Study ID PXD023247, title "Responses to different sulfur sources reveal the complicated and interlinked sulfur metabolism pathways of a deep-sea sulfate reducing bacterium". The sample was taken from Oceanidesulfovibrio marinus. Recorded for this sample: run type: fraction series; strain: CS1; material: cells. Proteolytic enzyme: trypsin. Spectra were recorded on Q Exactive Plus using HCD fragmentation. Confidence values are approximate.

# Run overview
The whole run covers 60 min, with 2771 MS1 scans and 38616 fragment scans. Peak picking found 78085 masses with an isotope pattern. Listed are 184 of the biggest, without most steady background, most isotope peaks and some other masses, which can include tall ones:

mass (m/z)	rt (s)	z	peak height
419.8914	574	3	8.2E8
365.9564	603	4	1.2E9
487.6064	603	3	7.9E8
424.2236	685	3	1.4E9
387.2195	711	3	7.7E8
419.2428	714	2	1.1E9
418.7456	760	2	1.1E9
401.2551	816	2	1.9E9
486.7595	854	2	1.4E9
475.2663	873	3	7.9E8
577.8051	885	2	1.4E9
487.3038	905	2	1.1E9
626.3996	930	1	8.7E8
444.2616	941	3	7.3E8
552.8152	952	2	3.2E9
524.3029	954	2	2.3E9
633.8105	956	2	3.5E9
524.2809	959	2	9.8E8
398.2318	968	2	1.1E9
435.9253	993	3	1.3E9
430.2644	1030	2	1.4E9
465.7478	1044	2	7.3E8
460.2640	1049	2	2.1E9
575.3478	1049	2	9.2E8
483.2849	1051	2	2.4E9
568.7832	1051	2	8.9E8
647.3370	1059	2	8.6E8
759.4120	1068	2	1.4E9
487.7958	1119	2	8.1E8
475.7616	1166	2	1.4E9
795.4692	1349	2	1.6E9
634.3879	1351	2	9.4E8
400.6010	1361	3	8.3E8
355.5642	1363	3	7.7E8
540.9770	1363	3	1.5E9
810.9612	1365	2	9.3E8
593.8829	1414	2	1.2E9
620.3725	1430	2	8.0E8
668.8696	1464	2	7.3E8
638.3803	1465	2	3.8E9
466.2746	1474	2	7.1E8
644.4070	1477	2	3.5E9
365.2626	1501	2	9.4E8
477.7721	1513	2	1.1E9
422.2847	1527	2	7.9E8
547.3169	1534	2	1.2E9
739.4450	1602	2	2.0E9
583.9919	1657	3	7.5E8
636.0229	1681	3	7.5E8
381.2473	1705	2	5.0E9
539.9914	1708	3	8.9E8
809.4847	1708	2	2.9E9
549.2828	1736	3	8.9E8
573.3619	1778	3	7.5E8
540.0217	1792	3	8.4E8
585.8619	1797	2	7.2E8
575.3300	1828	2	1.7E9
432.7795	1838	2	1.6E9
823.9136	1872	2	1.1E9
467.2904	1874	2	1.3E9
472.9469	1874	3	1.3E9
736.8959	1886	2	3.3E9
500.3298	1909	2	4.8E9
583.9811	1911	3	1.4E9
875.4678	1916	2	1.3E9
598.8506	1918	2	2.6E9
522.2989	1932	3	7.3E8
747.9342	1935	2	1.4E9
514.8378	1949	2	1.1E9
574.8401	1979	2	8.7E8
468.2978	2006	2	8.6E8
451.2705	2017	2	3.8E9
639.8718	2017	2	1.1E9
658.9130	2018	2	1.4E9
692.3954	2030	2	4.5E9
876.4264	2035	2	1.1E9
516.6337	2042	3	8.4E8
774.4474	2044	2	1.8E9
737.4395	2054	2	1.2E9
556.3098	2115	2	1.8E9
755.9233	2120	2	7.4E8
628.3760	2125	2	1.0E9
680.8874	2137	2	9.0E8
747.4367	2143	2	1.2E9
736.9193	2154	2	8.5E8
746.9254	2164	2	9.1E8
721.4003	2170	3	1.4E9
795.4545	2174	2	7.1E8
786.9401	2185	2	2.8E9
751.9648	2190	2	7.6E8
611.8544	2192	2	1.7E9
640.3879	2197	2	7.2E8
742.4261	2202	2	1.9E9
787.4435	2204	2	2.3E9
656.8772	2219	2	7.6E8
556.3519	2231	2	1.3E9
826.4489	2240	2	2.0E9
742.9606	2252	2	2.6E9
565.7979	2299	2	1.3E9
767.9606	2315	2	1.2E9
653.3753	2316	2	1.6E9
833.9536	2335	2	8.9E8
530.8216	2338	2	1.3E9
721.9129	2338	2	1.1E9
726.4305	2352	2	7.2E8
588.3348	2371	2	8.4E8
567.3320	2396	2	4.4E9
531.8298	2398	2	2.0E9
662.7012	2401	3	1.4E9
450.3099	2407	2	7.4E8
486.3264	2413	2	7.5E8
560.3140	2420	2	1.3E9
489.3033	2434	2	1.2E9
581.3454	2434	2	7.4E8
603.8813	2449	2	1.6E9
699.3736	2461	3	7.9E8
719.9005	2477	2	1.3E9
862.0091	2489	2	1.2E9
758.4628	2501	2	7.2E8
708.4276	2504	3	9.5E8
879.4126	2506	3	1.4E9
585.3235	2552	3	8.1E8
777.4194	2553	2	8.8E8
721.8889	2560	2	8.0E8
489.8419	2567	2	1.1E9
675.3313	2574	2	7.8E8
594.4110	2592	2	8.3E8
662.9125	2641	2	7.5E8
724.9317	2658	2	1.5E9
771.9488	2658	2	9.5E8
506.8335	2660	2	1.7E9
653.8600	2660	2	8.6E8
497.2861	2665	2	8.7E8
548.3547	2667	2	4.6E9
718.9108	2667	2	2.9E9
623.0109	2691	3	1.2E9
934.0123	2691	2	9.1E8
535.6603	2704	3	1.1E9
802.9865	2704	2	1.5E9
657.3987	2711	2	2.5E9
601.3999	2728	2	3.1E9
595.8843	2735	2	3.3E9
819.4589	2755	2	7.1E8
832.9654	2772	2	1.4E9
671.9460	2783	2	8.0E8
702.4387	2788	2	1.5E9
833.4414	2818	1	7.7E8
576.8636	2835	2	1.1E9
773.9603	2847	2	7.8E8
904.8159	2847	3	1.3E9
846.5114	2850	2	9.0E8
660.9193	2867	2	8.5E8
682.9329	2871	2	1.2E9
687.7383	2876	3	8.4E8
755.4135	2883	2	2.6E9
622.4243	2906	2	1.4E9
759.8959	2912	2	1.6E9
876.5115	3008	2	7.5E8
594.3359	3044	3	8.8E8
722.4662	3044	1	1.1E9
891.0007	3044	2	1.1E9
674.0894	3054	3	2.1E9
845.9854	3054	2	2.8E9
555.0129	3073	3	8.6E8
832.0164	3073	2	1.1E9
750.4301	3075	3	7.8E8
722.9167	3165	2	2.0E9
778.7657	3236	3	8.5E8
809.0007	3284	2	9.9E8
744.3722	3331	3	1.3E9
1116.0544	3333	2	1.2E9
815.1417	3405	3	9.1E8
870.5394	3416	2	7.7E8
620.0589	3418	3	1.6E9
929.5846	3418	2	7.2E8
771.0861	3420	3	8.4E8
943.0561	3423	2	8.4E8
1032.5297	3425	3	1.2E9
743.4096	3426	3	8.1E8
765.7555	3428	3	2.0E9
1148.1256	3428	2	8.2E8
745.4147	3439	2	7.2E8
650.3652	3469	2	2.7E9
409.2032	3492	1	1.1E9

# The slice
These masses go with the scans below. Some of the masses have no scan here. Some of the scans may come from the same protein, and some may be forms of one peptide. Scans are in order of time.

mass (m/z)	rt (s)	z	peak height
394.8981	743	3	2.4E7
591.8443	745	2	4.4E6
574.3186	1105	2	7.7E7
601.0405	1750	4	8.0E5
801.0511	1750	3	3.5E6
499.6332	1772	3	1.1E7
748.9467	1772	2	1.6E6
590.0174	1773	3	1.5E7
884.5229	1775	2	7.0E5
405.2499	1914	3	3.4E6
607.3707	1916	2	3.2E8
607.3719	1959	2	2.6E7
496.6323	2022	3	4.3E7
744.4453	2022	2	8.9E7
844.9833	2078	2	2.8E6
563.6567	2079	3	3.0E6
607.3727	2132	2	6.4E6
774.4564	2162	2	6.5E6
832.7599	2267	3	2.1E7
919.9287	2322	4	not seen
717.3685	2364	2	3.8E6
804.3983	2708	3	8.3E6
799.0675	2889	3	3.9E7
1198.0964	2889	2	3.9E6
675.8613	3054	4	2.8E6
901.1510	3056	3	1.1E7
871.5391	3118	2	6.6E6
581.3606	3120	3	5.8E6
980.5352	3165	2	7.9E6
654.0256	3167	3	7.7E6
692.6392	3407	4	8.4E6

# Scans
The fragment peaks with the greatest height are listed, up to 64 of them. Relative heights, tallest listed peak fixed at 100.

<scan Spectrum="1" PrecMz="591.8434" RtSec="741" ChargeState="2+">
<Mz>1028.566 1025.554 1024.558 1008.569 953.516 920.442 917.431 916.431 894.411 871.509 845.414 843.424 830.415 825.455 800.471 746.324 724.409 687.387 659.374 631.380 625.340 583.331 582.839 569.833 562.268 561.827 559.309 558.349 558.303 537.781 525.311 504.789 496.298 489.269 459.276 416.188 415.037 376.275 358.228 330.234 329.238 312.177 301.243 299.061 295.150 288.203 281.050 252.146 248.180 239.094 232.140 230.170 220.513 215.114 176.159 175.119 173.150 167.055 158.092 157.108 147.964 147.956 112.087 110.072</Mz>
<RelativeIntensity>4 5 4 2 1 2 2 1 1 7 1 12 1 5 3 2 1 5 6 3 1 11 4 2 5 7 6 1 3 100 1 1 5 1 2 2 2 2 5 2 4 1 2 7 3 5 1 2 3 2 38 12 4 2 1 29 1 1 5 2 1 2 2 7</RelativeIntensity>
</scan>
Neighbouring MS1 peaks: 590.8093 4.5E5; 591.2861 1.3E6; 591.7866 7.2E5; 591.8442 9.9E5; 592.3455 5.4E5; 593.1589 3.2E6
Fragment assignments:
y1+ 175.119
y2+ 312.177
y4+ 496.298
y5+ 625.340
y6+ 724.409
y7+ 825.455
b1+ 358.228
b2+ 459.276
b3+ 558.349
b4+ 687.387
b5+ 800.471
b6+ 871.509
b7+ 1008.569
b7++ 504.789
y1-H2O+ 157.108
y1-NH3+ 158.092
y2-NH3+ 295.150
a1+ 330.234
prec-H2O++ 582.839
prec-NH3++ 583.331
imm. H 110.072
imm. R-NH3 112.087
cleaved tag 230.170
Possible identities:
1) (tmt)-QTVELAHR	99%
Source protein: Glycosyltransferase family 4 protein (E8L03_05550, A0ABX6NCW8)

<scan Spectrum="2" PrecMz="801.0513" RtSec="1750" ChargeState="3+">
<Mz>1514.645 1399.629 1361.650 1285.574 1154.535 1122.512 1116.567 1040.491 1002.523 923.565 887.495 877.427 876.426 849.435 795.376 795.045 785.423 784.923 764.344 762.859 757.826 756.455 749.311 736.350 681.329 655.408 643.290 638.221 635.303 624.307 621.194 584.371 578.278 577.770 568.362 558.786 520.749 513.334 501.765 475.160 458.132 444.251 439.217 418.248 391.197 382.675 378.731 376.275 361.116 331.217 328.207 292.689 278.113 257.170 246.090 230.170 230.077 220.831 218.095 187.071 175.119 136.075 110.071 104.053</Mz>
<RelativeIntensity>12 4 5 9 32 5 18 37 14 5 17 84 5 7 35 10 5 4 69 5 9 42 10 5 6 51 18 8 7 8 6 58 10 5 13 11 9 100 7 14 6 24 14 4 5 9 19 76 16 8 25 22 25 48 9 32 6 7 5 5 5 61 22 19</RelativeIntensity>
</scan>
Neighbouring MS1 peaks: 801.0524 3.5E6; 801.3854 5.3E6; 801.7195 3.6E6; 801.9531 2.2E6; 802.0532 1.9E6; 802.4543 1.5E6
Fragment assignments:
y1+ 376.275
y2+ 513.334
y2++ 257.170
y3+ 584.371
y3++ 292.689
y4+ 655.408
y4++ 328.207
y5+ 756.455
y5++ 378.731
y6+ 887.495
y6++ 444.251
y7+ 1002.523
y7++ 501.765
y8+ 1116.567
y8++ 558.786
y9++ 624.307
y10+ 1361.650
y10++ 681.329
y11++ 762.859
b1+ 331.217
b2+ 418.248
b3+ 578.278
b4+ 635.303
b5+ 764.344
b6+ 877.427
b7+ 1040.491
b8+ 1154.535
b9+ 1285.574
b11+ 1514.645
a5+ 736.350
a6+ 849.435
prec-H2O+++ 795.045
prec-NH3+++ 795.376
internal-GE 187.071
internal-NM-CO 218.095
internal-ND 230.077
internal-NM 246.090
internal-YN 278.113
internal-MND 361.116
internal-IYN 391.197
internal-NMND 475.160
imm. M 104.053
imm. H 110.071
imm. Y 136.075
cleaved tag 230.170
Possible identities:
1) (tmt)-TSC(cam)GEIYNMNDMTAAHK(tmt)	99%
Source protein: Probable endolytic peptidoglycan transglycosylase RlpA (rlpA, A0ABX6NHI3)

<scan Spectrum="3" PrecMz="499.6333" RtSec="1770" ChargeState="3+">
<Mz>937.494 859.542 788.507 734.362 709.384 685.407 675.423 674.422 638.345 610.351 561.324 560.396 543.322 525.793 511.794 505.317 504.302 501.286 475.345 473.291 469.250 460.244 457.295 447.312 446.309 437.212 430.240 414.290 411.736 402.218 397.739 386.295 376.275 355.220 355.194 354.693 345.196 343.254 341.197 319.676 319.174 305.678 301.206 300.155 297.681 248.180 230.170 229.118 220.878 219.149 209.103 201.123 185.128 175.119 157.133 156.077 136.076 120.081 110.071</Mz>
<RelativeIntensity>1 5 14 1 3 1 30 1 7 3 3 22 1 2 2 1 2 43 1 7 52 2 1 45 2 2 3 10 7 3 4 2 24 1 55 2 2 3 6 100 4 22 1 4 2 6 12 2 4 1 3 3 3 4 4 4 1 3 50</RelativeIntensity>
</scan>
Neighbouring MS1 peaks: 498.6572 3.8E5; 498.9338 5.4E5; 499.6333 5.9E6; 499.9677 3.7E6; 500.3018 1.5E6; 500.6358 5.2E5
Fragment assignments:
y1+ 376.275
y2+ 447.312
y3+ 560.396
y4+ 675.423
y5+ 788.507
y6+ 859.542
b1+ 345.196
b2+ 402.218
b3+ 501.286
b4+ 638.345
b4++ 319.676
b5+ 709.384
b5++ 355.194
b6++ 411.736
b7+ 937.494
b7++ 469.250
b8++ 525.793
b7-H2O++ 460.244
a3+ 473.291
a4+ 610.351
internal-AL-CO 157.133
internal-AL 185.128
internal-LD-CO 201.123
internal-HA 209.103
internal-LD 229.118
internal-ALD 300.155
internal-HALD 437.212
imm. H 110.071
cleaved tag 230.170
Possible identities:
1) (tmt)-N(deam)GVHALDIAK(tmt)	99%
Source protein: glycine dehydrogenase (aminomethyl-transferring) (E8L03_06065, A0ABX6NFY4)

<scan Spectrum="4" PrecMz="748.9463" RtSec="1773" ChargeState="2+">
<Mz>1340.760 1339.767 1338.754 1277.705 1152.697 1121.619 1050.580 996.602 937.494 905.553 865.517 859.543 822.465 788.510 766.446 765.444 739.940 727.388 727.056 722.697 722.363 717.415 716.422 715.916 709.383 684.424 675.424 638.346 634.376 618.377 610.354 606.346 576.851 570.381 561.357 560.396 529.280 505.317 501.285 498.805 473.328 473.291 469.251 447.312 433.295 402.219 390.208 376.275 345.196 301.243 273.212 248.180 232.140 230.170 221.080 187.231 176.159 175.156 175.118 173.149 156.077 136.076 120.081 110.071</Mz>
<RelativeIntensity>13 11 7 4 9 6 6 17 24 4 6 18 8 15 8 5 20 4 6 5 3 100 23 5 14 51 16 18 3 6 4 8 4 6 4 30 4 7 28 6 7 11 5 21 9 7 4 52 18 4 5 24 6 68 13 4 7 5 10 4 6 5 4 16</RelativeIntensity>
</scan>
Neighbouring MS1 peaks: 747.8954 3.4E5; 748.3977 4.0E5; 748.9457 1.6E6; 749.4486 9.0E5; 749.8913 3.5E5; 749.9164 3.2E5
Same neutral mass as scan 3, in a different charge state and at about the same time. Recurring here: that scan's b7+, b7++, y1+, y2+, y3+, y4+, y5+ and y6+.
Fragment assignments:
y1+ 376.275
y2+ 447.312
y3+ 560.396
y4+ 675.424
y5+ 788.510
y6+ 859.543
y7+ 996.602
y7++ 498.805
y9+ 1152.697
y9++ 576.851
b1+ 345.196
b2+ 402.219
b3+ 501.285
b4+ 638.346
b5+ 709.383
b6+ 822.465
b7+ 937.494
b7++ 469.251
b8+ 1050.580
b9+ 1121.619
a3+ 473.291
a4+ 610.354
prec-H2O++ 739.940
imm. H 110.071
cleaved tag 230.170
Possible identities:
1) (tmt)-N(deam)GVHALDIAK(tmt)	99%
Source protein: glycine dehydrogenase (aminomethyl-transferring) (E8L03_06065, A0ABX6NFY4)

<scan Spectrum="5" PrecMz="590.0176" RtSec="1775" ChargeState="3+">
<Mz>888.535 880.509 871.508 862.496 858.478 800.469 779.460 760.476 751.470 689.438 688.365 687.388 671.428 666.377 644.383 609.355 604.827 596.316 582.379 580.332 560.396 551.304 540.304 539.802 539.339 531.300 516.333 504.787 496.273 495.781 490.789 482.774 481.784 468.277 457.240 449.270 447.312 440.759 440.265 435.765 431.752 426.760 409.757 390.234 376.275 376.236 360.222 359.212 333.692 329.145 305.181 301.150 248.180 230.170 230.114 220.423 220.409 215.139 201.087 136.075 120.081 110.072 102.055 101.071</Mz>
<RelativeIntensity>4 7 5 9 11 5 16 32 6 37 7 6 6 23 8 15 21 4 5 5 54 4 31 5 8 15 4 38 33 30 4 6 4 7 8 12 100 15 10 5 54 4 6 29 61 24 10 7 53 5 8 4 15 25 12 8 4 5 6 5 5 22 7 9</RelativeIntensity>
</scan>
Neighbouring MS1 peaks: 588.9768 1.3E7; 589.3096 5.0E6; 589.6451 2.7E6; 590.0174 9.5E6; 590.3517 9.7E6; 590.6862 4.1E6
Fragment assignments:
y1+ 376.275
y2+ 447.312
y3+ 560.396
y4+ 689.438
y5+ 760.476
y6+ 888.535
b1+ 359.212
b2+ 496.273
b3+ 609.355
b3++ 305.181
b4+ 666.377
b4++ 333.692
b5+ 779.460
b5++ 390.234
b6+ 880.509
b6++ 440.759
b7++ 504.787
b8++ 540.304
b9++ 604.827
y4-H2O+ 671.428
y6-NH3+ 871.508
y6-H2O++ 435.765
b6-H2O+ 862.496
b6-H2O++ 431.752
b7-H2O++ 495.781
b8-H2O++ 531.300
b9-NH3++ 596.316
a2+ 468.277
a5+ 751.470
internal-AE 201.087
internal-LT 215.139
internal-TQ 230.114
internal-TQA 301.150
internal-QAE 329.145
imm. Q 101.071
imm. E 102.055
imm. H 110.072
cleaved tag 230.170
Possible identities:
1) (tmt)-EHLGLTQAEIAK(tmt)	99%
Source protein: Helix-turn-helix transcriptional regulator (E8L03_15480, A0ABX6NHY1)

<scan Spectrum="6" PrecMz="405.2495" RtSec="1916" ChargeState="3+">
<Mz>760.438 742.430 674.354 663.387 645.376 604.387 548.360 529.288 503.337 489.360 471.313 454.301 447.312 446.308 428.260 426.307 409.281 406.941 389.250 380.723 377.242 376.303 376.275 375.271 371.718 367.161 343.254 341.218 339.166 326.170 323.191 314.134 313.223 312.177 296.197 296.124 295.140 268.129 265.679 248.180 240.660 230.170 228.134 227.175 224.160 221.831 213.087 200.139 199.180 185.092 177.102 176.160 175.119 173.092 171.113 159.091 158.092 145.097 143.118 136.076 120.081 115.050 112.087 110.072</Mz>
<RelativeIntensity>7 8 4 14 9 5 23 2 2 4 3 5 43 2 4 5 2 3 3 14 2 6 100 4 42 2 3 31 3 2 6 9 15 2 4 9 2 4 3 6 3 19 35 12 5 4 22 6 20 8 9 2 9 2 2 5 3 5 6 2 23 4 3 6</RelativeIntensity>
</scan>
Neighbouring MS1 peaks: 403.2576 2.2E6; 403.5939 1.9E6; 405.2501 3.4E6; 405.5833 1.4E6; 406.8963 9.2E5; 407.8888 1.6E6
Fragment assignments:
y1+ 376.275
y2+ 447.312
y2++ 224.160
y3+ 548.360
y4+ 663.387
y5+ 760.438
y5++ 380.723
b2+ 115.050
b3+ 228.134
b4+ 341.218
b5+ 454.301
y3-H2O++ 265.679
y4-H2O+ 645.376
y4-H2O++ 323.191
y5-H2O+ 742.430
y5-H2O++ 371.718
y6-H2O++ 428.260
a3+ 200.139
a4+ 313.223
a5+ 426.307
internal-GI-CO 143.118
internal-TA-CO 145.097
internal-GI 171.113
internal-TA 173.092
internal-PD-CO 185.092
internal-II-CO 199.180
internal-PD 213.087
internal-II 227.175
internal-PDT-H2O 296.124
internal-PDT 314.134
internal-IPD 326.170
cleaved tag 230.170
Possible identities:
1) GGIIIPDTAK(tmt)	99%
Source protein: Co-chaperonin GroES (groES, A0A6P1ZKX3)

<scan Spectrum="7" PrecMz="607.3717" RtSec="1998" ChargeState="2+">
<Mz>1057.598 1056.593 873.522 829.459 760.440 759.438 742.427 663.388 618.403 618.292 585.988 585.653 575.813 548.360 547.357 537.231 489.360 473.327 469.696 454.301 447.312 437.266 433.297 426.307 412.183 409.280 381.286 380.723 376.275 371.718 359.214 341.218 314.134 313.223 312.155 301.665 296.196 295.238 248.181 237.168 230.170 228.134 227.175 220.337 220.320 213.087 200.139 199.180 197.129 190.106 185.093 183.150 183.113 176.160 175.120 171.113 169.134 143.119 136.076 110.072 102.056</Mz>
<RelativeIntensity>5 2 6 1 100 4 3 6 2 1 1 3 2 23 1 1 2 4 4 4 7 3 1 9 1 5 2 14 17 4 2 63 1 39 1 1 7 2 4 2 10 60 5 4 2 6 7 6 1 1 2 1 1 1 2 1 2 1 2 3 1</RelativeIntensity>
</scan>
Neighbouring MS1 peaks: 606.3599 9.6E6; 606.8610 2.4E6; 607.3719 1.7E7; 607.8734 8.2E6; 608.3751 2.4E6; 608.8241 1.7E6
The same neutral mass as scan 6, in a different charge state. Shared peaks include scan 6's b4+, b5+, y1+, y2+, y3+, y4+, y5+ and y5++.
Fragment assignments:
y1+ 376.275
y2+ 447.312
y3+ 548.360
y4+ 663.388
y5+ 760.440
y5++ 380.723
y6+ 873.522
y6++ 437.266
b3+ 228.134
b4+ 341.218
b5+ 454.301
y5-H2O+ 742.427
y5-H2O++ 371.718
a3+ 200.139
a4+ 313.223
a5+ 426.307
internal-GI-CO 143.119
internal-GI 171.113
internal-PD-CO 185.093
internal-II-CO 199.180
internal-PD 213.087
internal-II 227.175
internal-PDT 314.134
cleaved tag 230.170
Possible identities:
1) GGIIIPDTAK(tmt)	99%
Source protein: Co-chaperonin GroES (groES, A0A6P1ZKX3)

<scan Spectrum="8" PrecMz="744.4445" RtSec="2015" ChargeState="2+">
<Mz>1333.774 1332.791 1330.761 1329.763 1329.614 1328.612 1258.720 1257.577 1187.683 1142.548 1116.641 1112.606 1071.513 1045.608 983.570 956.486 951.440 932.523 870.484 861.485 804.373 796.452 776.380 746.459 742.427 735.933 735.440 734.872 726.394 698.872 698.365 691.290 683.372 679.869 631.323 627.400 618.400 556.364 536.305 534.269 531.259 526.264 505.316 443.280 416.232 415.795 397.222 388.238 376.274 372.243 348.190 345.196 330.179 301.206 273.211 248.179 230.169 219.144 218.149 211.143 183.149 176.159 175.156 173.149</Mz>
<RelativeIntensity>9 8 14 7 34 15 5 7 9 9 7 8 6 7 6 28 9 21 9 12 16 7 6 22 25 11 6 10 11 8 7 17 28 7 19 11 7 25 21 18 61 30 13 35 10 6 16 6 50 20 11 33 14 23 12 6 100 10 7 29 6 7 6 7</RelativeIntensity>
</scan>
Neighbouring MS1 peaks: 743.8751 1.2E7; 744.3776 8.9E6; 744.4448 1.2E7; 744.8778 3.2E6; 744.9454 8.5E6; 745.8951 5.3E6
Fragment assignments:
y1+ 376.274
y2+ 505.316
y3+ 618.400
y4+ 746.459
y5+ 861.485
y6+ 932.523
y7+ 1045.608
y8+ 1116.641
y9+ 1187.683
b1+ 301.206
b2+ 372.243
b3+ 443.280
b4+ 556.364
b5+ 627.400
b6+ 742.427
b7+ 870.484
b8+ 983.570
b9+ 1112.606
a1+ 273.211
prec-H2O++ 735.440
prec-NH3++ 735.933
cleaved tag 230.169
Possible identities:
1) (tmt)-AAAIADQLEK(tmt)	99%
Source protein: Ribosome-binding ATPase YchF (ychF, A0A6P1ZN81)
Likely co-fragmented peptide: (tmt)-DADC(cam)IFC(cam)K(tmt) (2+, m/z 743.88): b2+ 416.232, b3+ 531.259, y2+ 536.305, y3+ 683.372, b4+ 691.290, y4+ 796.452, b5+ 804.373, b6+ 951.440, y5+ 956.486, y6+ 1071.513, y7+ 1142.548

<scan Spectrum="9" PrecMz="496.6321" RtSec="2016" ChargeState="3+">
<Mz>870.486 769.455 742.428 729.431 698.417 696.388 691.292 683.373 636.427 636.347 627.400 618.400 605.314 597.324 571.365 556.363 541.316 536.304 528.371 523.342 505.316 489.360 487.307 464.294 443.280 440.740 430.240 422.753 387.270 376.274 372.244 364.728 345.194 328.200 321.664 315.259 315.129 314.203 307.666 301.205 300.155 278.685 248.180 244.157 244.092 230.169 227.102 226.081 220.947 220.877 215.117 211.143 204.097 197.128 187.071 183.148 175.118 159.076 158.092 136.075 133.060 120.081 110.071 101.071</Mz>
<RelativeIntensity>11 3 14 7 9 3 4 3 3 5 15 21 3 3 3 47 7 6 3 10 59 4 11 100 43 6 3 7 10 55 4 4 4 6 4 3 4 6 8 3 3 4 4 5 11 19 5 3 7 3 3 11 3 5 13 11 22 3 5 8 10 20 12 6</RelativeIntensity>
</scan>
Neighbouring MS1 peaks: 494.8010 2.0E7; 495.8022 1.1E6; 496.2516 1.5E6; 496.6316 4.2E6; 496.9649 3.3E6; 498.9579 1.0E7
The same neutral mass as scan 8, at another charge and at about the same time. Shared peaks include scan 8's b3+, b4+, b5+, b6+, b7+, y1+, y2+ and y3+.
Fragment assignments:
y1+ 376.274
y2+ 505.316
y3+ 618.400
b1+ 301.205
b2+ 372.244
b3+ 443.280
b4+ 556.363
b5+ 627.400
b6+ 742.428
b7+ 870.486
y2-H2O+ 487.307
y2-H2O++ 244.157
y4-NH3+ 729.431
y4-H2O++ 364.728
a4+ 528.371
internal-AD-CO 159.076
internal-AD 187.071
internal-DQ 244.092
internal-IAD 300.155
internal-ADQ 315.129
imm. Q 101.071
cleaved tag 230.169
Possible identities:
1) (tmt)-AAAIADQLEK(tmt)	99%
Source protein: Ribosome-binding ATPase YchF (ychF, A0A6P1ZN81)

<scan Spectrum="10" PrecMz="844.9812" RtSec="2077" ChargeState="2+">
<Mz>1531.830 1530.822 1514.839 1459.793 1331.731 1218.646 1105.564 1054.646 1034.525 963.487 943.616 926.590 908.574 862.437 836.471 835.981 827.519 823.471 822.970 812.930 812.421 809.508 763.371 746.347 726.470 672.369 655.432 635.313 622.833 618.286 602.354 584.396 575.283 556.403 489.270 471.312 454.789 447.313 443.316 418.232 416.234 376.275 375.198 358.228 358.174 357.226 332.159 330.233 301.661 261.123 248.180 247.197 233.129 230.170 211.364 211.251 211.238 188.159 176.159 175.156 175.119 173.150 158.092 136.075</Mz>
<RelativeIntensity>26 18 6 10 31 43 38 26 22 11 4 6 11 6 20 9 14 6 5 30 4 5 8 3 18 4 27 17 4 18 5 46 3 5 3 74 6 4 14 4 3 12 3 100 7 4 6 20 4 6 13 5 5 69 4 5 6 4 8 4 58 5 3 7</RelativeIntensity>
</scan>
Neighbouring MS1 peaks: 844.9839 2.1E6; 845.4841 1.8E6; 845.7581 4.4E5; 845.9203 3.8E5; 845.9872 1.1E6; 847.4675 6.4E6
Fragment assignments:
y1+ 175.119
y3+ 375.198
y5+ 635.313
y6+ 763.371
y7+ 862.437
y8+ 963.487
y9+ 1034.525
y10+ 1105.564
y11+ 1218.646
y12+ 1331.731
b1+ 358.228
b2+ 471.312
b3+ 584.396
b4+ 655.432
b5+ 726.470
b6+ 827.519
b7+ 926.590
b8+ 1054.646
b12+ 1514.839
y1-NH3+ 158.092
y3-NH3+ 358.174
y5-NH3+ 618.286
y6-NH3+ 746.347
b6-H2O+ 809.508
b7-H2O+ 908.574
a1+ 330.233
a2+ 443.316
a3+ 556.403
prec-H2O++ 835.981
prec-NH3++ 836.471
internal-PY-CO 233.129
internal-PY 261.123
internal-PYA 332.159
imm. Y 136.075
cleaved tag 230.170
Possible identities:
1) (tmt)-QIIAATVQPYAER	99%
Source protein: Lipoprotein signal peptidase (lspA, A0A6P1ZK27)

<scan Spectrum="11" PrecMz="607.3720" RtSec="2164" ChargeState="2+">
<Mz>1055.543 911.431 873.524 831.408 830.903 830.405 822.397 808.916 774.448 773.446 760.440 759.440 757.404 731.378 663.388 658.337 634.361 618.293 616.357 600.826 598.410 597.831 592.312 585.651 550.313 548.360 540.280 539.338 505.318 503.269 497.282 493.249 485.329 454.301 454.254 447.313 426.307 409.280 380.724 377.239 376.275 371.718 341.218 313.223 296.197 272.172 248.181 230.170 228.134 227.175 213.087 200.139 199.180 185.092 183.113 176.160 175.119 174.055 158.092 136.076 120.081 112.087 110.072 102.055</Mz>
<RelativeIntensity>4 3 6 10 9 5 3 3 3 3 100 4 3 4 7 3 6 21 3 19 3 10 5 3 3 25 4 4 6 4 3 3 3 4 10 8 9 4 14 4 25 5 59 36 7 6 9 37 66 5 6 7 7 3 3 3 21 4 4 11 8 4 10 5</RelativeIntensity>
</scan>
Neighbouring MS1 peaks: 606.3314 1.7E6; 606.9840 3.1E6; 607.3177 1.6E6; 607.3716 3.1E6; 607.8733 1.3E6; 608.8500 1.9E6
The same precursor as scan 7, but 3 min later. Recurring here: that scan's b5+, y1+, y2+, y3+, y4+, y5+, y5++ and y6+.
Fragment assignments:
y1+ 376.275
y2+ 447.313
y3+ 548.360
y4+ 663.388
y5+ 760.440
y5++ 380.724
y6+ 873.524
b3+ 228.134
b4+ 341.218
b5+ 454.301
y5-H2O++ 371.718
a3+ 200.139
a4+ 313.223
a5+ 426.307
internal-PD-CO 185.092
internal-II-CO 199.180
internal-PD 213.087
internal-II 227.175
cleaved tag 230.170
Possible identities:
1) GGIIIPDTAK(tmt)	99%
Source protein: Co-chaperonin GroES (groES, A0A6P1ZKX3)

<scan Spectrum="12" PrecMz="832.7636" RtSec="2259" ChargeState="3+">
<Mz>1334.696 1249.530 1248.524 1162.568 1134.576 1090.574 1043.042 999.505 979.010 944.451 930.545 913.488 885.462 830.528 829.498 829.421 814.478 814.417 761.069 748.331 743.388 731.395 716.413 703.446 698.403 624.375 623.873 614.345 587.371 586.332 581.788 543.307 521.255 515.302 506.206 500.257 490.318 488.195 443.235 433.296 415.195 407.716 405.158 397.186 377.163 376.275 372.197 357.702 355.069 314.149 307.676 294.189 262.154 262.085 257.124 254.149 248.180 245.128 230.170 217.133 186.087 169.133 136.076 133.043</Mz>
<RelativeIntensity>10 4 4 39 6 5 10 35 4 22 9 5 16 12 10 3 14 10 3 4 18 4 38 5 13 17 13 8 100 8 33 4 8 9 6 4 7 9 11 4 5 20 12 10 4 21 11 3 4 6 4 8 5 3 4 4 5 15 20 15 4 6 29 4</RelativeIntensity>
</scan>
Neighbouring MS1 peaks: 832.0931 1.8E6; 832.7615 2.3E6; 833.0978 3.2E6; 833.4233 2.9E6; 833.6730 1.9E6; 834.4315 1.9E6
Fragment assignments:
y1+ 376.275
y2+ 490.318
y3+ 587.371
y3++ 294.189
y4+ 716.413
y5+ 829.498
y6+ 930.545
y7+ 1090.574
y9+ 1334.696
b3+ 543.307
b4+ 614.345
b5+ 743.388
b6+ 814.417
b7+ 885.462
b8+ 999.505
b9+ 1162.568
y4-H2O+ 698.403
a9+ 1134.576
internal-NA 186.087
internal-PF-CO 217.133
internal-PF 245.128
internal-AAN 257.124
internal-C(cam)T 262.085
internal-PFC(cam) 405.158
internal-PFC(cam)T 506.206
internal-PFC(cam)TIE 748.331
imm. C(cam) 133.043
imm. Y 136.076
cleaved tag 230.170
Possible identities:
1) (tmt)-AQNAEAANYPFC(cam)TIEPNK(tmt)	90%
Source protein: Ribosome-binding ATPase YchF (ychF, A0A6P1ZN81)

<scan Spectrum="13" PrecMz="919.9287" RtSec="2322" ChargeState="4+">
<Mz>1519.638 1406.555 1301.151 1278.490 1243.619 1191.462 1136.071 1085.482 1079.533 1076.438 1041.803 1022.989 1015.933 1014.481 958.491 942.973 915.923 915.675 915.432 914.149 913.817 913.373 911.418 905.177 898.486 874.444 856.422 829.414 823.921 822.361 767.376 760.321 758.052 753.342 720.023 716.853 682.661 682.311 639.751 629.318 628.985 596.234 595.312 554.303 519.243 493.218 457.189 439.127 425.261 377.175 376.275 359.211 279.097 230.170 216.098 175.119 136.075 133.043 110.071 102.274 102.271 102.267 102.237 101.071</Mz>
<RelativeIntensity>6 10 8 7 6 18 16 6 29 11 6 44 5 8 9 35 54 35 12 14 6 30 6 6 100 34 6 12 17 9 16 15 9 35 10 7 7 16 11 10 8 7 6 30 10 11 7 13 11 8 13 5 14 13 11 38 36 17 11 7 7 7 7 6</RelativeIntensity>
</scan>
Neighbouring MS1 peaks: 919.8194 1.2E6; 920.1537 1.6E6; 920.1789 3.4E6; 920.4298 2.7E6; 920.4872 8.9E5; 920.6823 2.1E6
Fragment assignments: none made
Possible identities: not identified

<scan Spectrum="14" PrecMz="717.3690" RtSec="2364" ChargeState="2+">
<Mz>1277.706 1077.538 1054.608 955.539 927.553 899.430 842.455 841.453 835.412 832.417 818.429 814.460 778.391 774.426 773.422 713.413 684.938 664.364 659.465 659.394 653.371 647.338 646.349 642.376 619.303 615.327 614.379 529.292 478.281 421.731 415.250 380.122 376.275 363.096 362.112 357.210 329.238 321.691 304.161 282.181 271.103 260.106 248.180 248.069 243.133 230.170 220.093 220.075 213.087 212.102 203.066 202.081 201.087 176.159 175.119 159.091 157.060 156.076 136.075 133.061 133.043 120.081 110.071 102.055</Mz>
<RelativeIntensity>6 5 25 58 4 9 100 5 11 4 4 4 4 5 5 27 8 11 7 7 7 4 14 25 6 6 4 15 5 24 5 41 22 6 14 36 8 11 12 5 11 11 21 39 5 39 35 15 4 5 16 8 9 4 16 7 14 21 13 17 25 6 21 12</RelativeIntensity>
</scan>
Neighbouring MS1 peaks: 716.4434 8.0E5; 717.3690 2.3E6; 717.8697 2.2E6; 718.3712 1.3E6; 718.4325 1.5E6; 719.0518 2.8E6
Fragment assignments:
y1+ 133.061
y2+ 220.093
y3+ 380.122
b2+ 415.250
b3+ 529.292
b4+ 642.376
b5+ 713.413
b6+ 842.455
b7+ 955.539
b8+ 1054.608
y2-H2O+ 202.081
y2-NH3+ 203.066
y3-H2O+ 362.112
y3-NH3+ 363.096
a4+ 614.379
a6+ 814.460
internal-AE 201.087
internal-C(cam)S-CO 220.075
internal-EL 243.133
internal-C(cam)S 248.069
internal-VC(cam) 260.106
imm. E 102.055
imm. C(cam) 133.043
cleaved tag 230.170
Possible identities:
1) (tmt)-NANLAELVC(cam)SN	99%
Source protein: Methylenetetrahydrofolate--tRNA-(uracil-5-)-methyltransferase TrmFO (trmFO, A0ABX6NER1)

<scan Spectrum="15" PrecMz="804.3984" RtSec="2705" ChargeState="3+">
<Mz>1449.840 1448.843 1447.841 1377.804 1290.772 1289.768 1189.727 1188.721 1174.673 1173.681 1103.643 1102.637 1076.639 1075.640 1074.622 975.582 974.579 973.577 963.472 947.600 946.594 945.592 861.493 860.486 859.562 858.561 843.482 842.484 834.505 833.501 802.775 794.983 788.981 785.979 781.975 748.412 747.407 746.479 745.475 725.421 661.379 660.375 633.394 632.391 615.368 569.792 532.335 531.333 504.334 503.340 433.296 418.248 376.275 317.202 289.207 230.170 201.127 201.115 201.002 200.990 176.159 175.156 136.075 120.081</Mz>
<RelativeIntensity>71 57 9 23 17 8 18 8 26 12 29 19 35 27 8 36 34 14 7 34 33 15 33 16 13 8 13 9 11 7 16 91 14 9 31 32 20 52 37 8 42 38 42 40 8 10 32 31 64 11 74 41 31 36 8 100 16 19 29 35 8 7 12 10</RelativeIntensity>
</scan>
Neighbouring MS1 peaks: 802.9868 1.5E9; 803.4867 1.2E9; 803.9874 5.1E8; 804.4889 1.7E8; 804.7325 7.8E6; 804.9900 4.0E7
Fragment assignments:
y1+ 376.275
y8++ 569.792
b7+ 963.472
imm. F 120.081
imm. Y 136.075
cleaved tag 230.170
Possible identities:
1) (tmt)-NFGVDSNFYPLGSC(cam)TM(ox)K(tmt)	60%
2) (tmt)-SVSTSGYSYMHWYQQK(tmt) at M+1	5%
3) anything else	35%
The fragments do not clearly separate these candidates.
Source protein: glycine dehydrogenase (aminomethyl-transferring) (E8L03_06065, A0ABX6NFY4), if the peptide is right
Likely co-fragmented peptide: (tmt)-STIESILQAGK(tmt) (2+, m/z 802.99): b2+ 418.248, y2+ 433.296, y3+ 504.334, b3+ 531.333, y4+ 632.391, b4+ 660.375, y5+ 745.475, b5+ 747.407, y6+ 858.561, y7+ 945.592, b7+ 973.577

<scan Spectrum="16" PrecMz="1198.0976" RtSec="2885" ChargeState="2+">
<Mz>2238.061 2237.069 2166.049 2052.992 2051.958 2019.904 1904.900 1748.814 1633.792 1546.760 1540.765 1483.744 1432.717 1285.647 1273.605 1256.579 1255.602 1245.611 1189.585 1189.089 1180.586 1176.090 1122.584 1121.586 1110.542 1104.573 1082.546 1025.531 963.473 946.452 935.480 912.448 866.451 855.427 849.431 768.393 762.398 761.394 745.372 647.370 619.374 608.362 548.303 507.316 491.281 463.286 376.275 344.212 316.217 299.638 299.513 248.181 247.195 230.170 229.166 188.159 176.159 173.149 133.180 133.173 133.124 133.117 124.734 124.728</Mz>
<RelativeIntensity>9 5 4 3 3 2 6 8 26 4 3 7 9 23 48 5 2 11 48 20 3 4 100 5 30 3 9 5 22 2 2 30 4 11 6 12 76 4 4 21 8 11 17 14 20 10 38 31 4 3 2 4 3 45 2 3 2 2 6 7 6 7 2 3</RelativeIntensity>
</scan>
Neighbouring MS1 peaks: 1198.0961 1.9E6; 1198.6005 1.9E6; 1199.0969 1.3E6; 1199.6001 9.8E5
Fragment assignments:
y1+ 376.275
y2+ 507.316
y3+ 608.362
y4+ 768.393
y5+ 855.427
y6+ 912.448
y7+ 1025.531
y8+ 1122.584
y9+ 1285.647
y10+ 1432.717
y11+ 1546.760
y12+ 1633.792
y13+ 1748.814
y15+ 1904.900
y16+ 2051.958
b1+ 344.212
b2+ 491.281
b3+ 548.303
b4+ 647.370
b5+ 762.398
b6+ 849.431
b7+ 963.473
b8+ 1110.542
b9+ 1273.605
b11+ 1483.744
b12+ 1540.765
b16+ 2019.904
y8-H2O+ 1104.573
b5-NH3+ 745.372
b7-NH3+ 946.452
b9-H2O+ 1255.602
b9-NH3+ 1256.579
a1+ 316.217
a2+ 463.286
a4+ 619.374
a7+ 935.480
a8+ 1082.546
a9+ 1245.611
prec-H2O++ 1189.089
prec-NH3++ 1189.585
cleaved tag 230.170
Possible identities:
1) (tmt)-NFGVDSNFYPLGSC(cam)TMK(tmt)	99%
Source protein: glycine dehydrogenase (aminomethyl-transferring) (E8L03_06065, A0ABX6NFY4)

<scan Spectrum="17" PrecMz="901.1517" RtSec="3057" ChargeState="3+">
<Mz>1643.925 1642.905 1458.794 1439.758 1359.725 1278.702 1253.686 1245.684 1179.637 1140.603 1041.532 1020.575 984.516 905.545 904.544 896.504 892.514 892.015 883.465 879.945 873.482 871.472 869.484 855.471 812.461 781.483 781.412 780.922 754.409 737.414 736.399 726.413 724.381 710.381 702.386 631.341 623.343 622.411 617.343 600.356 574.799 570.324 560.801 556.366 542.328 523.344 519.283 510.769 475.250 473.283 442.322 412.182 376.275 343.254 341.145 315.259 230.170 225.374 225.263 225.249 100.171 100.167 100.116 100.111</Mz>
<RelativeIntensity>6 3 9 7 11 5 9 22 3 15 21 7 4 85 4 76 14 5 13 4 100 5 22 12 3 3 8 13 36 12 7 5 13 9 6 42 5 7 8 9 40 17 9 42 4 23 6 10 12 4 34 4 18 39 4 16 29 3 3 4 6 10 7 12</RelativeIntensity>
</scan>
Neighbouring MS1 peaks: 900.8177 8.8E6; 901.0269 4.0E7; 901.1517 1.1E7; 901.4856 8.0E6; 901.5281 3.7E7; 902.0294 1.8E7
Fragment assignments:
y4+ 473.283
y7+ 812.461
y8+ 869.484
y9+ 984.516
y10+ 1041.532
y11+ 1140.603
y12+ 1253.686
y13+ 1439.758
b1+ 343.254
b4+ 600.356
b5+ 737.414
b7++ 475.250
b8++ 510.769
b9++ 574.799
b10++ 631.341
b11++ 724.381
b12++ 780.922
a1+ 315.259
internal-PDAQ 412.182
cleaved tag 230.170
Possible identities:
1) (tmt)-IAADHPDAQLWLVGDGPLEANLR at M+1	99%
Source protein: Glycosyltransferase family 4 protein (E8L03_05550, A0ABX6NCW8)

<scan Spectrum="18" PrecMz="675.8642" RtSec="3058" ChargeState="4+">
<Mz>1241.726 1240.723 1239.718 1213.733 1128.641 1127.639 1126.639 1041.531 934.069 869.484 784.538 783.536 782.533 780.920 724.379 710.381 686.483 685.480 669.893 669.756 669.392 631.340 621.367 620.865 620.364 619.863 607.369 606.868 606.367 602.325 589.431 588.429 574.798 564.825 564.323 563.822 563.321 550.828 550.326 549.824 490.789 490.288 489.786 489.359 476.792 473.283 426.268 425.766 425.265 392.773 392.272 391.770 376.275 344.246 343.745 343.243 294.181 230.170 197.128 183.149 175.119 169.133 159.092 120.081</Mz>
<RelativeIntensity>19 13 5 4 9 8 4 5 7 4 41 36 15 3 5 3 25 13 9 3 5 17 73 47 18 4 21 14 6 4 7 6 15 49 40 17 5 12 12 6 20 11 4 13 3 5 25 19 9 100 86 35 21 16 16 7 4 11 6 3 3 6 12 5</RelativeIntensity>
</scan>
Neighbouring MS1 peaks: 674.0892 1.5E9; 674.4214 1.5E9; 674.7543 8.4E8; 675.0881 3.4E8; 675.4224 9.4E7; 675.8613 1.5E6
Fragment assignments:
y1+ 175.119
y4+ 473.283
y5+ 602.325
y8+ 869.484
y10+ 1041.531
b9++ 574.798
b10++ 631.340
b11++ 724.379
b12++ 780.920
imm. W 159.092
cleaved tag 230.170
Possible identities:
1) (tmt)-IAADHPDAQLWLVGDGPLEANLR	90%
Source protein: Glycosyltransferase family 4 protein (E8L03_05550, A0ABX6NCW8)

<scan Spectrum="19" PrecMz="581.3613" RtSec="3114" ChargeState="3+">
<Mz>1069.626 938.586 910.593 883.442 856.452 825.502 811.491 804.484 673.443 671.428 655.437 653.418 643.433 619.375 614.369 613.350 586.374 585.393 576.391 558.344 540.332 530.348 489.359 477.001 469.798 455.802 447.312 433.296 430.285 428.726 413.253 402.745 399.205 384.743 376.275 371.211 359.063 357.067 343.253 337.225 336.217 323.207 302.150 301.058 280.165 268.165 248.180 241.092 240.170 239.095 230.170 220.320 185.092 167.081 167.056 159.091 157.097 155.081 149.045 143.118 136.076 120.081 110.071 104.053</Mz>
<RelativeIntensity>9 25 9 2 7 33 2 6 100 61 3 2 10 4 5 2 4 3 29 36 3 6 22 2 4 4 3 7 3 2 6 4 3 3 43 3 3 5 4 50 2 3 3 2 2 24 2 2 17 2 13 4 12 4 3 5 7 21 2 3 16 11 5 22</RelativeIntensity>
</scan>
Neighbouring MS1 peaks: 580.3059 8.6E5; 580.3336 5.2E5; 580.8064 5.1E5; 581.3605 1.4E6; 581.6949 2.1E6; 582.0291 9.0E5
Fragment assignments:
y1+ 376.275
y2+ 489.359
y3+ 576.391
y4+ 673.443
y4++ 337.225
y5+ 804.484
y5++ 402.745
b1+ 343.253
b2+ 430.285
b3+ 558.344
b4+ 671.428
b6+ 825.502
b7+ 938.586
b8+ 1069.626
y4-H2O+ 655.437
b3-H2O+ 540.332
b4-H2O+ 653.418
a3+ 530.348
a4+ 643.433
a7+ 910.593
internal-PG 155.081
internal-PS-CO 157.097
internal-PS-H2O 167.081
internal-PS 185.092
internal-IPG 268.165
internal-PGLM 399.205
imm. M 104.053
cleaved tag 230.170
Possible identities:
1) (tmt)-LSQIPGLMPSIK(tmt)	99%
Source protein: ABC transporter ATP-binding protein (DQK91_19540, A0A6P1ZCY3)

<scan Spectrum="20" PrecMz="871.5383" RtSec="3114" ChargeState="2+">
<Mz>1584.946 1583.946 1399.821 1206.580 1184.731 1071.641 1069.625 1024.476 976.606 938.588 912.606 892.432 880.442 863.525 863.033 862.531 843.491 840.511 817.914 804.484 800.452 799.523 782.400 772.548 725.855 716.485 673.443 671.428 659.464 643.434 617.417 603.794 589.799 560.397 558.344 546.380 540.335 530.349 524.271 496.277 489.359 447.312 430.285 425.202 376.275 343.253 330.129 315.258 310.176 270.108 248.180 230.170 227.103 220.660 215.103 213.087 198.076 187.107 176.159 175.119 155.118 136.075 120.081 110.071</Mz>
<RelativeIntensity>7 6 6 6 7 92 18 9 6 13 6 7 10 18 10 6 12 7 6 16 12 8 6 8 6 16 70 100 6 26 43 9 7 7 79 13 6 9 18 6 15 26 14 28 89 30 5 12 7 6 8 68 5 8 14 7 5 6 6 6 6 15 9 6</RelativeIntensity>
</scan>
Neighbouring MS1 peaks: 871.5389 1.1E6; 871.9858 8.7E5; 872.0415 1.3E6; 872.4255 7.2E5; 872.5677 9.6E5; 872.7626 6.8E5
The same neutral mass as scan 19, in a different charge state and at about the same time. The peaks in common include scan 19's b3+, b4+, b7+, b8+, y1+, y2+, y4+ and y5+.
Fragment assignments:
y1+ 376.275
y2+ 489.359
y4+ 673.443
y5+ 804.484
y8+ 1071.641
y9+ 1184.731
y11+ 1399.821
b1+ 343.253
b2+ 430.285
b3+ 558.344
b4+ 671.428
b7+ 938.588
b8+ 1069.625
b3-H2O+ 540.335
a1+ 315.258
a3+ 530.349
a4+ 643.434
prec-H2O++ 862.531
cleaved tag 230.170
prec-H2O++ isotope 863.033
Possible identities:
1) (tmt)-LSQIPGLMPSIK(tmt)	99%
Source protein: ABC transporter ATP-binding protein (DQK91_19540, A0A6P1ZCY3)

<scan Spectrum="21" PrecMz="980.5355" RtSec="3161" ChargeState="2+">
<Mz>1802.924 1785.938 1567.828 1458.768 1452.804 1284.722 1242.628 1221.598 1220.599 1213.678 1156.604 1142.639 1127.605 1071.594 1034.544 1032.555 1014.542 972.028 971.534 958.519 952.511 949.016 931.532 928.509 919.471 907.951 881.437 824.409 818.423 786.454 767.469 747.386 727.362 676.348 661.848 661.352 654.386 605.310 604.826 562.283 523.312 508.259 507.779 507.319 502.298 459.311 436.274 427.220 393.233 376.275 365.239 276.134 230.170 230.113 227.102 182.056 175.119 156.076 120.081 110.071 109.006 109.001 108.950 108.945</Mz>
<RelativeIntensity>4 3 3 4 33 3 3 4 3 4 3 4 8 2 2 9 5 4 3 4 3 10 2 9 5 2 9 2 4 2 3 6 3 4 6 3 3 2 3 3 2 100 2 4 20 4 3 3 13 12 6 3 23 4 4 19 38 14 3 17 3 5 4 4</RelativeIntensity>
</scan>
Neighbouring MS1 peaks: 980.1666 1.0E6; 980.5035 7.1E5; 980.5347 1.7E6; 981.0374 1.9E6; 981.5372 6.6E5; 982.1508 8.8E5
Fragment assignments:
y1+ 175.119
y4+ 502.298
y8+ 928.509
y10+ 1142.639
y11+ 1213.678
y12+ 1284.722
y14+ 1452.804
y15+ 1567.828
b1+ 393.233
b2+ 508.259
b3+ 605.310
b4+ 676.348
b5+ 747.386
b6+ 818.423
b7+ 919.471
b8+ 1032.555
b12+ 1458.768
b15+ 1785.938
b8-H2O+ 1014.542
a1+ 365.239
prec-H2O++ 971.534
internal-PLTD 427.220
cleaved tag 230.170
prec-H2O++ isotope 972.028
Possible identities:
1) (tmt)-YDPAAATLPLTDLVDR	99%
Source protein: Histone deacetylase (E8L03_09980, A0ABX6NG29)

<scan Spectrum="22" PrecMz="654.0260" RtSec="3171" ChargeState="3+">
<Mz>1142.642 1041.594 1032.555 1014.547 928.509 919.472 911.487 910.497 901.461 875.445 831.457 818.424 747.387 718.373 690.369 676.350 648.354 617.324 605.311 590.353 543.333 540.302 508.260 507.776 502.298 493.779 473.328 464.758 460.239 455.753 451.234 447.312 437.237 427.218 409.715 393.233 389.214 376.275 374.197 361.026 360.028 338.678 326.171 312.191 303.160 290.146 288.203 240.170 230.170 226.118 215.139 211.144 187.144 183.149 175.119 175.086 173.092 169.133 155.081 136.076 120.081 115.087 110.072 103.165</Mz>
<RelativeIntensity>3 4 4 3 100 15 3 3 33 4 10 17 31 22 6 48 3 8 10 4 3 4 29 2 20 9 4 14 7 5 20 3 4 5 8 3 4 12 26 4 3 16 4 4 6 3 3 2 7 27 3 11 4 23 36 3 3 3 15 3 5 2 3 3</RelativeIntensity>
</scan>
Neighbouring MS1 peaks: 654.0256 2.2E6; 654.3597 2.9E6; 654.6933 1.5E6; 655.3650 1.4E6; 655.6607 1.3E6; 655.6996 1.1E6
The same neutral mass as scan 21, in a different charge state and at about the same time. The peaks in common include scan 21's b5+, b6+, b7+, b8+, y1+, y4+, y8+ and y10+.
Fragment assignments:
y1+ 175.119
y2+ 290.146
y3+ 389.214
y4+ 502.298
y5+ 617.324
y6+ 718.373
y7+ 831.457
y8+ 928.509
y8++ 464.758
y9+ 1041.594
y10+ 1142.642
b1+ 393.233
b2+ 508.260
b3+ 605.311
b4+ 676.350
b5+ 747.387
b6+ 818.424
b7+ 919.472
b8+ 1032.555
y8-H2O+ 910.497
y8-NH3+ 911.487
y8-H2O++ 455.753
b7-H2O+ 901.461
b8-H2O+ 1014.547
prec-NH3+++ 648.354
internal-AT-H2O 155.081
internal-AT 173.092
internal-LP-CO 183.149
internal-TL-CO 187.144
internal-LP 211.144
internal-TL 215.139
internal-TLP 312.191
internal-PLTD 427.218
internal-PLTDL 540.302
imm. Y 136.076
cleaved tag 230.170
Possible identities:
1) (tmt)-YDPAAATLPLTDLVDR	99%
Source protein: Histone deacetylase (E8L03_09980, A0ABX6NG29)

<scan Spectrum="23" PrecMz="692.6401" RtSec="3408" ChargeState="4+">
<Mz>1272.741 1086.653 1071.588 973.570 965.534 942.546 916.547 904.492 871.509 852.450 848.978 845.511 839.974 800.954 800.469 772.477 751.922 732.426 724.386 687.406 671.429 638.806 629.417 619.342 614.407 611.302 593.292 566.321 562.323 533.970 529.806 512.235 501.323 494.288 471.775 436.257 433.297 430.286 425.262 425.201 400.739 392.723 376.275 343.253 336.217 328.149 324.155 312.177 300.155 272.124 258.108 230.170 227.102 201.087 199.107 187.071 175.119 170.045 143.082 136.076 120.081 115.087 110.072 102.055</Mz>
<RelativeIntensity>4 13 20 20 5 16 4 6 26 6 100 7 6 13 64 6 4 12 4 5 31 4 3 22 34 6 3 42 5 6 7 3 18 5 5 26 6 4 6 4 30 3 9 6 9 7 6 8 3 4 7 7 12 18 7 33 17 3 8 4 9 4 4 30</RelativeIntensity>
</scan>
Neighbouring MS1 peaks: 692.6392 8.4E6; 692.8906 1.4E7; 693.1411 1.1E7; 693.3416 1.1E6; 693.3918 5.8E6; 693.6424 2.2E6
Fragment assignments:
y1+ 175.119
y2+ 312.177
y3+ 425.262
y4+ 562.323
y5+ 619.342
y6+ 732.426
y7+ 845.511
y8+ 916.547
y9+ 973.570
y10+ 1086.653
y12+ 1272.741
y13++ 687.406
y14++ 751.922
y15+++ 533.970
y16++ 848.978
y16+++ 566.321
b1+ 343.253
b2+ 430.286
b3+ 501.323
b4+ 614.407
b5+ 671.429
b6+ 800.469
b7+ 871.509
b8+ 942.546
b9+ 1071.588
y16-H2O++ 839.974
y17-H2O++ 904.492
a6+ 772.477
internal-AA-CO 115.087
internal-AA 143.082
internal-GE 187.071
internal-EP-CO 199.107
internal-EA 201.087
internal-EP 227.102
internal-GEA 258.108
internal-EAA 272.124
internal-LGE 300.155
internal-EPP 324.155
internal-PET 328.149
internal-PPET 425.201
internal-PPETS 512.235
internal-PPETSV 611.302
imm. E 102.055
imm. H 110.072
cleaved tag 230.170
Possible identities:
1) (tmt)-LSALGEAAEPPETSVLGALLGHLHR	99%
Source protein: Methylenetetrahydrofolate--tRNA-(uracil-5-)-methyltransferase TrmFO (trmFO, A0ABX6NER1)

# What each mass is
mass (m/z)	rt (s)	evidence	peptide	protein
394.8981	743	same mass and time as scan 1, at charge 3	(tmt)-QTVELAHR	Glycosyltransferase family 4 protein (A0ABX6NCW8)
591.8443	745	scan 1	(tmt)-QTVELAHR	Glycosyltransferase family 4 protein (A0ABX6NCW8)
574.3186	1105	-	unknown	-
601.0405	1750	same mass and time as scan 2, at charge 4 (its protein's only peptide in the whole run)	(tmt)-TSC(cam)GEIYNMNDMTAAHK(tmt)	rlpA (rests on one peptide)
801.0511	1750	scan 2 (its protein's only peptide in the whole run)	(tmt)-TSC(cam)GEIYNMNDMTAAHK(tmt)	rlpA (rests on one peptide)
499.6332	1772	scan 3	(tmt)-N(deam)GVHALDIAK(tmt)	glycine dehydrogenase (aminomethyl-transferring) (A0ABX6NFY4)
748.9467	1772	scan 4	(tmt)-N(deam)GVHALDIAK(tmt)	glycine dehydrogenase (aminomethyl-transferring) (A0ABX6NFY4)
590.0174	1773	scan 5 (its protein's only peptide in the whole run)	(tmt)-EHLGLTQAEIAK(tmt)	Helix-turn-helix transcriptional regulator (A0ABX6NHY1) (rests on one peptide)
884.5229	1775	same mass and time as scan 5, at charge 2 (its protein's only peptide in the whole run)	(tmt)-EHLGLTQAEIAK(tmt)	Helix-turn-helix transcriptional regulator (A0ABX6NHY1) (rests on one peptide)
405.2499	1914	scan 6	GGIIIPDTAK(tmt)	groES
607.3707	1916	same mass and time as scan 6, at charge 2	GGIIIPDTAK(tmt)	groES
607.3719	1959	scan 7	GGIIIPDTAK(tmt)	groES
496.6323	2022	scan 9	(tmt)-AAAIADQLEK(tmt)	ychF
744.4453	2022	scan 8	(tmt)-AAAIADQLEK(tmt)	ychF
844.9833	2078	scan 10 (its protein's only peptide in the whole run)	(tmt)-QIIAATVQPYAER	lspA (rests on one peptide)
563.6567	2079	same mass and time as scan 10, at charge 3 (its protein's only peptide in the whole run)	(tmt)-QIIAATVQPYAER	lspA (rests on one peptide)
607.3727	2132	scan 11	GGIIIPDTAK(tmt)	groES
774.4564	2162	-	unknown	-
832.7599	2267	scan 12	(tmt)-AQNAEAANYPFC(cam)TIEPNK(tmt)	ychF
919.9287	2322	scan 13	unknown	-
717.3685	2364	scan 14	(tmt)-NANLAELVC(cam)SN	trmFO
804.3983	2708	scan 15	(tmt)-NFGVDSNFYPLGSC(cam)TM(ox)K(tmt) (uncertain)	glycine dehydrogenase (aminomethyl-transferring) (A0ABX6NFY4), if the peptide is right
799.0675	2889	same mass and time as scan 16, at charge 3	(tmt)-NFGVDSNFYPLGSC(cam)TMK(tmt)	glycine dehydrogenase (aminomethyl-transferring) (A0ABX6NFY4)
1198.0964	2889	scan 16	(tmt)-NFGVDSNFYPLGSC(cam)TMK(tmt)	glycine dehydrogenase (aminomethyl-transferring) (A0ABX6NFY4)
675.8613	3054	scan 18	(tmt)-IAADHPDAQLWLVGDGPLEANLR	Glycosyltransferase family 4 protein (A0ABX6NCW8)
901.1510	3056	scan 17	(tmt)-IAADHPDAQLWLVGDGPLEANLR at M+1	Glycosyltransferase family 4 protein (A0ABX6NCW8)
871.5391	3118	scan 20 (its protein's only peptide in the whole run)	(tmt)-LSQIPGLMPSIK(tmt)	ABC transporter ATP-binding protein (A0A6P1ZCY3) (rests on one peptide)
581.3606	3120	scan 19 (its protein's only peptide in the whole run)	(tmt)-LSQIPGLMPSIK(tmt)	ABC transporter ATP-binding protein (A0A6P1ZCY3) (rests on one peptide)
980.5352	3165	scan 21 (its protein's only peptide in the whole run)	(tmt)-YDPAAATLPLTDLVDR	Histone deacetylase (A0ABX6NG29) (rests on one peptide)
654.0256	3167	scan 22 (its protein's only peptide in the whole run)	(tmt)-YDPAAATLPLTDLVDR	Histone deacetylase (A0ABX6NG29) (rests on one peptide)
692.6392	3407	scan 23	(tmt)-LSALGEAAEPPETSVLGALLGHLHR	trmFO

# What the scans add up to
- Scans 1, 17 and 18: 2 peptides of Glycosyltransferase family 4 protein (E8L03_05550, A0ABX6NCW8). These scans cover residues 31-38 and 220-242 of its 393 residues.
- Scans 3, 4 and 16: 2 peptides of glycine dehydrogenase (aminomethyl-transferring) (E8L03_06065, A0ABX6NFY4). These scans cover residues 59-75 and 388-397 of its 484 residues. Scan 15 may belong here too.
- Scans 8, 9 and 12: 2 peptides of Ribosome-binding ATPase YchF (ychF, A0A6P1ZN81). These scans cover residues 25-42 and 157-166 of its 364 residues.
- Scans 14 and 23: 2 peptides of Methylenetetrahydrofolate--tRNA-(uracil-5-)-methyltransferase TrmFO (trmFO, A0ABX6NER1). These scans cover residues 46-56 and 380-404 of its 458 residues.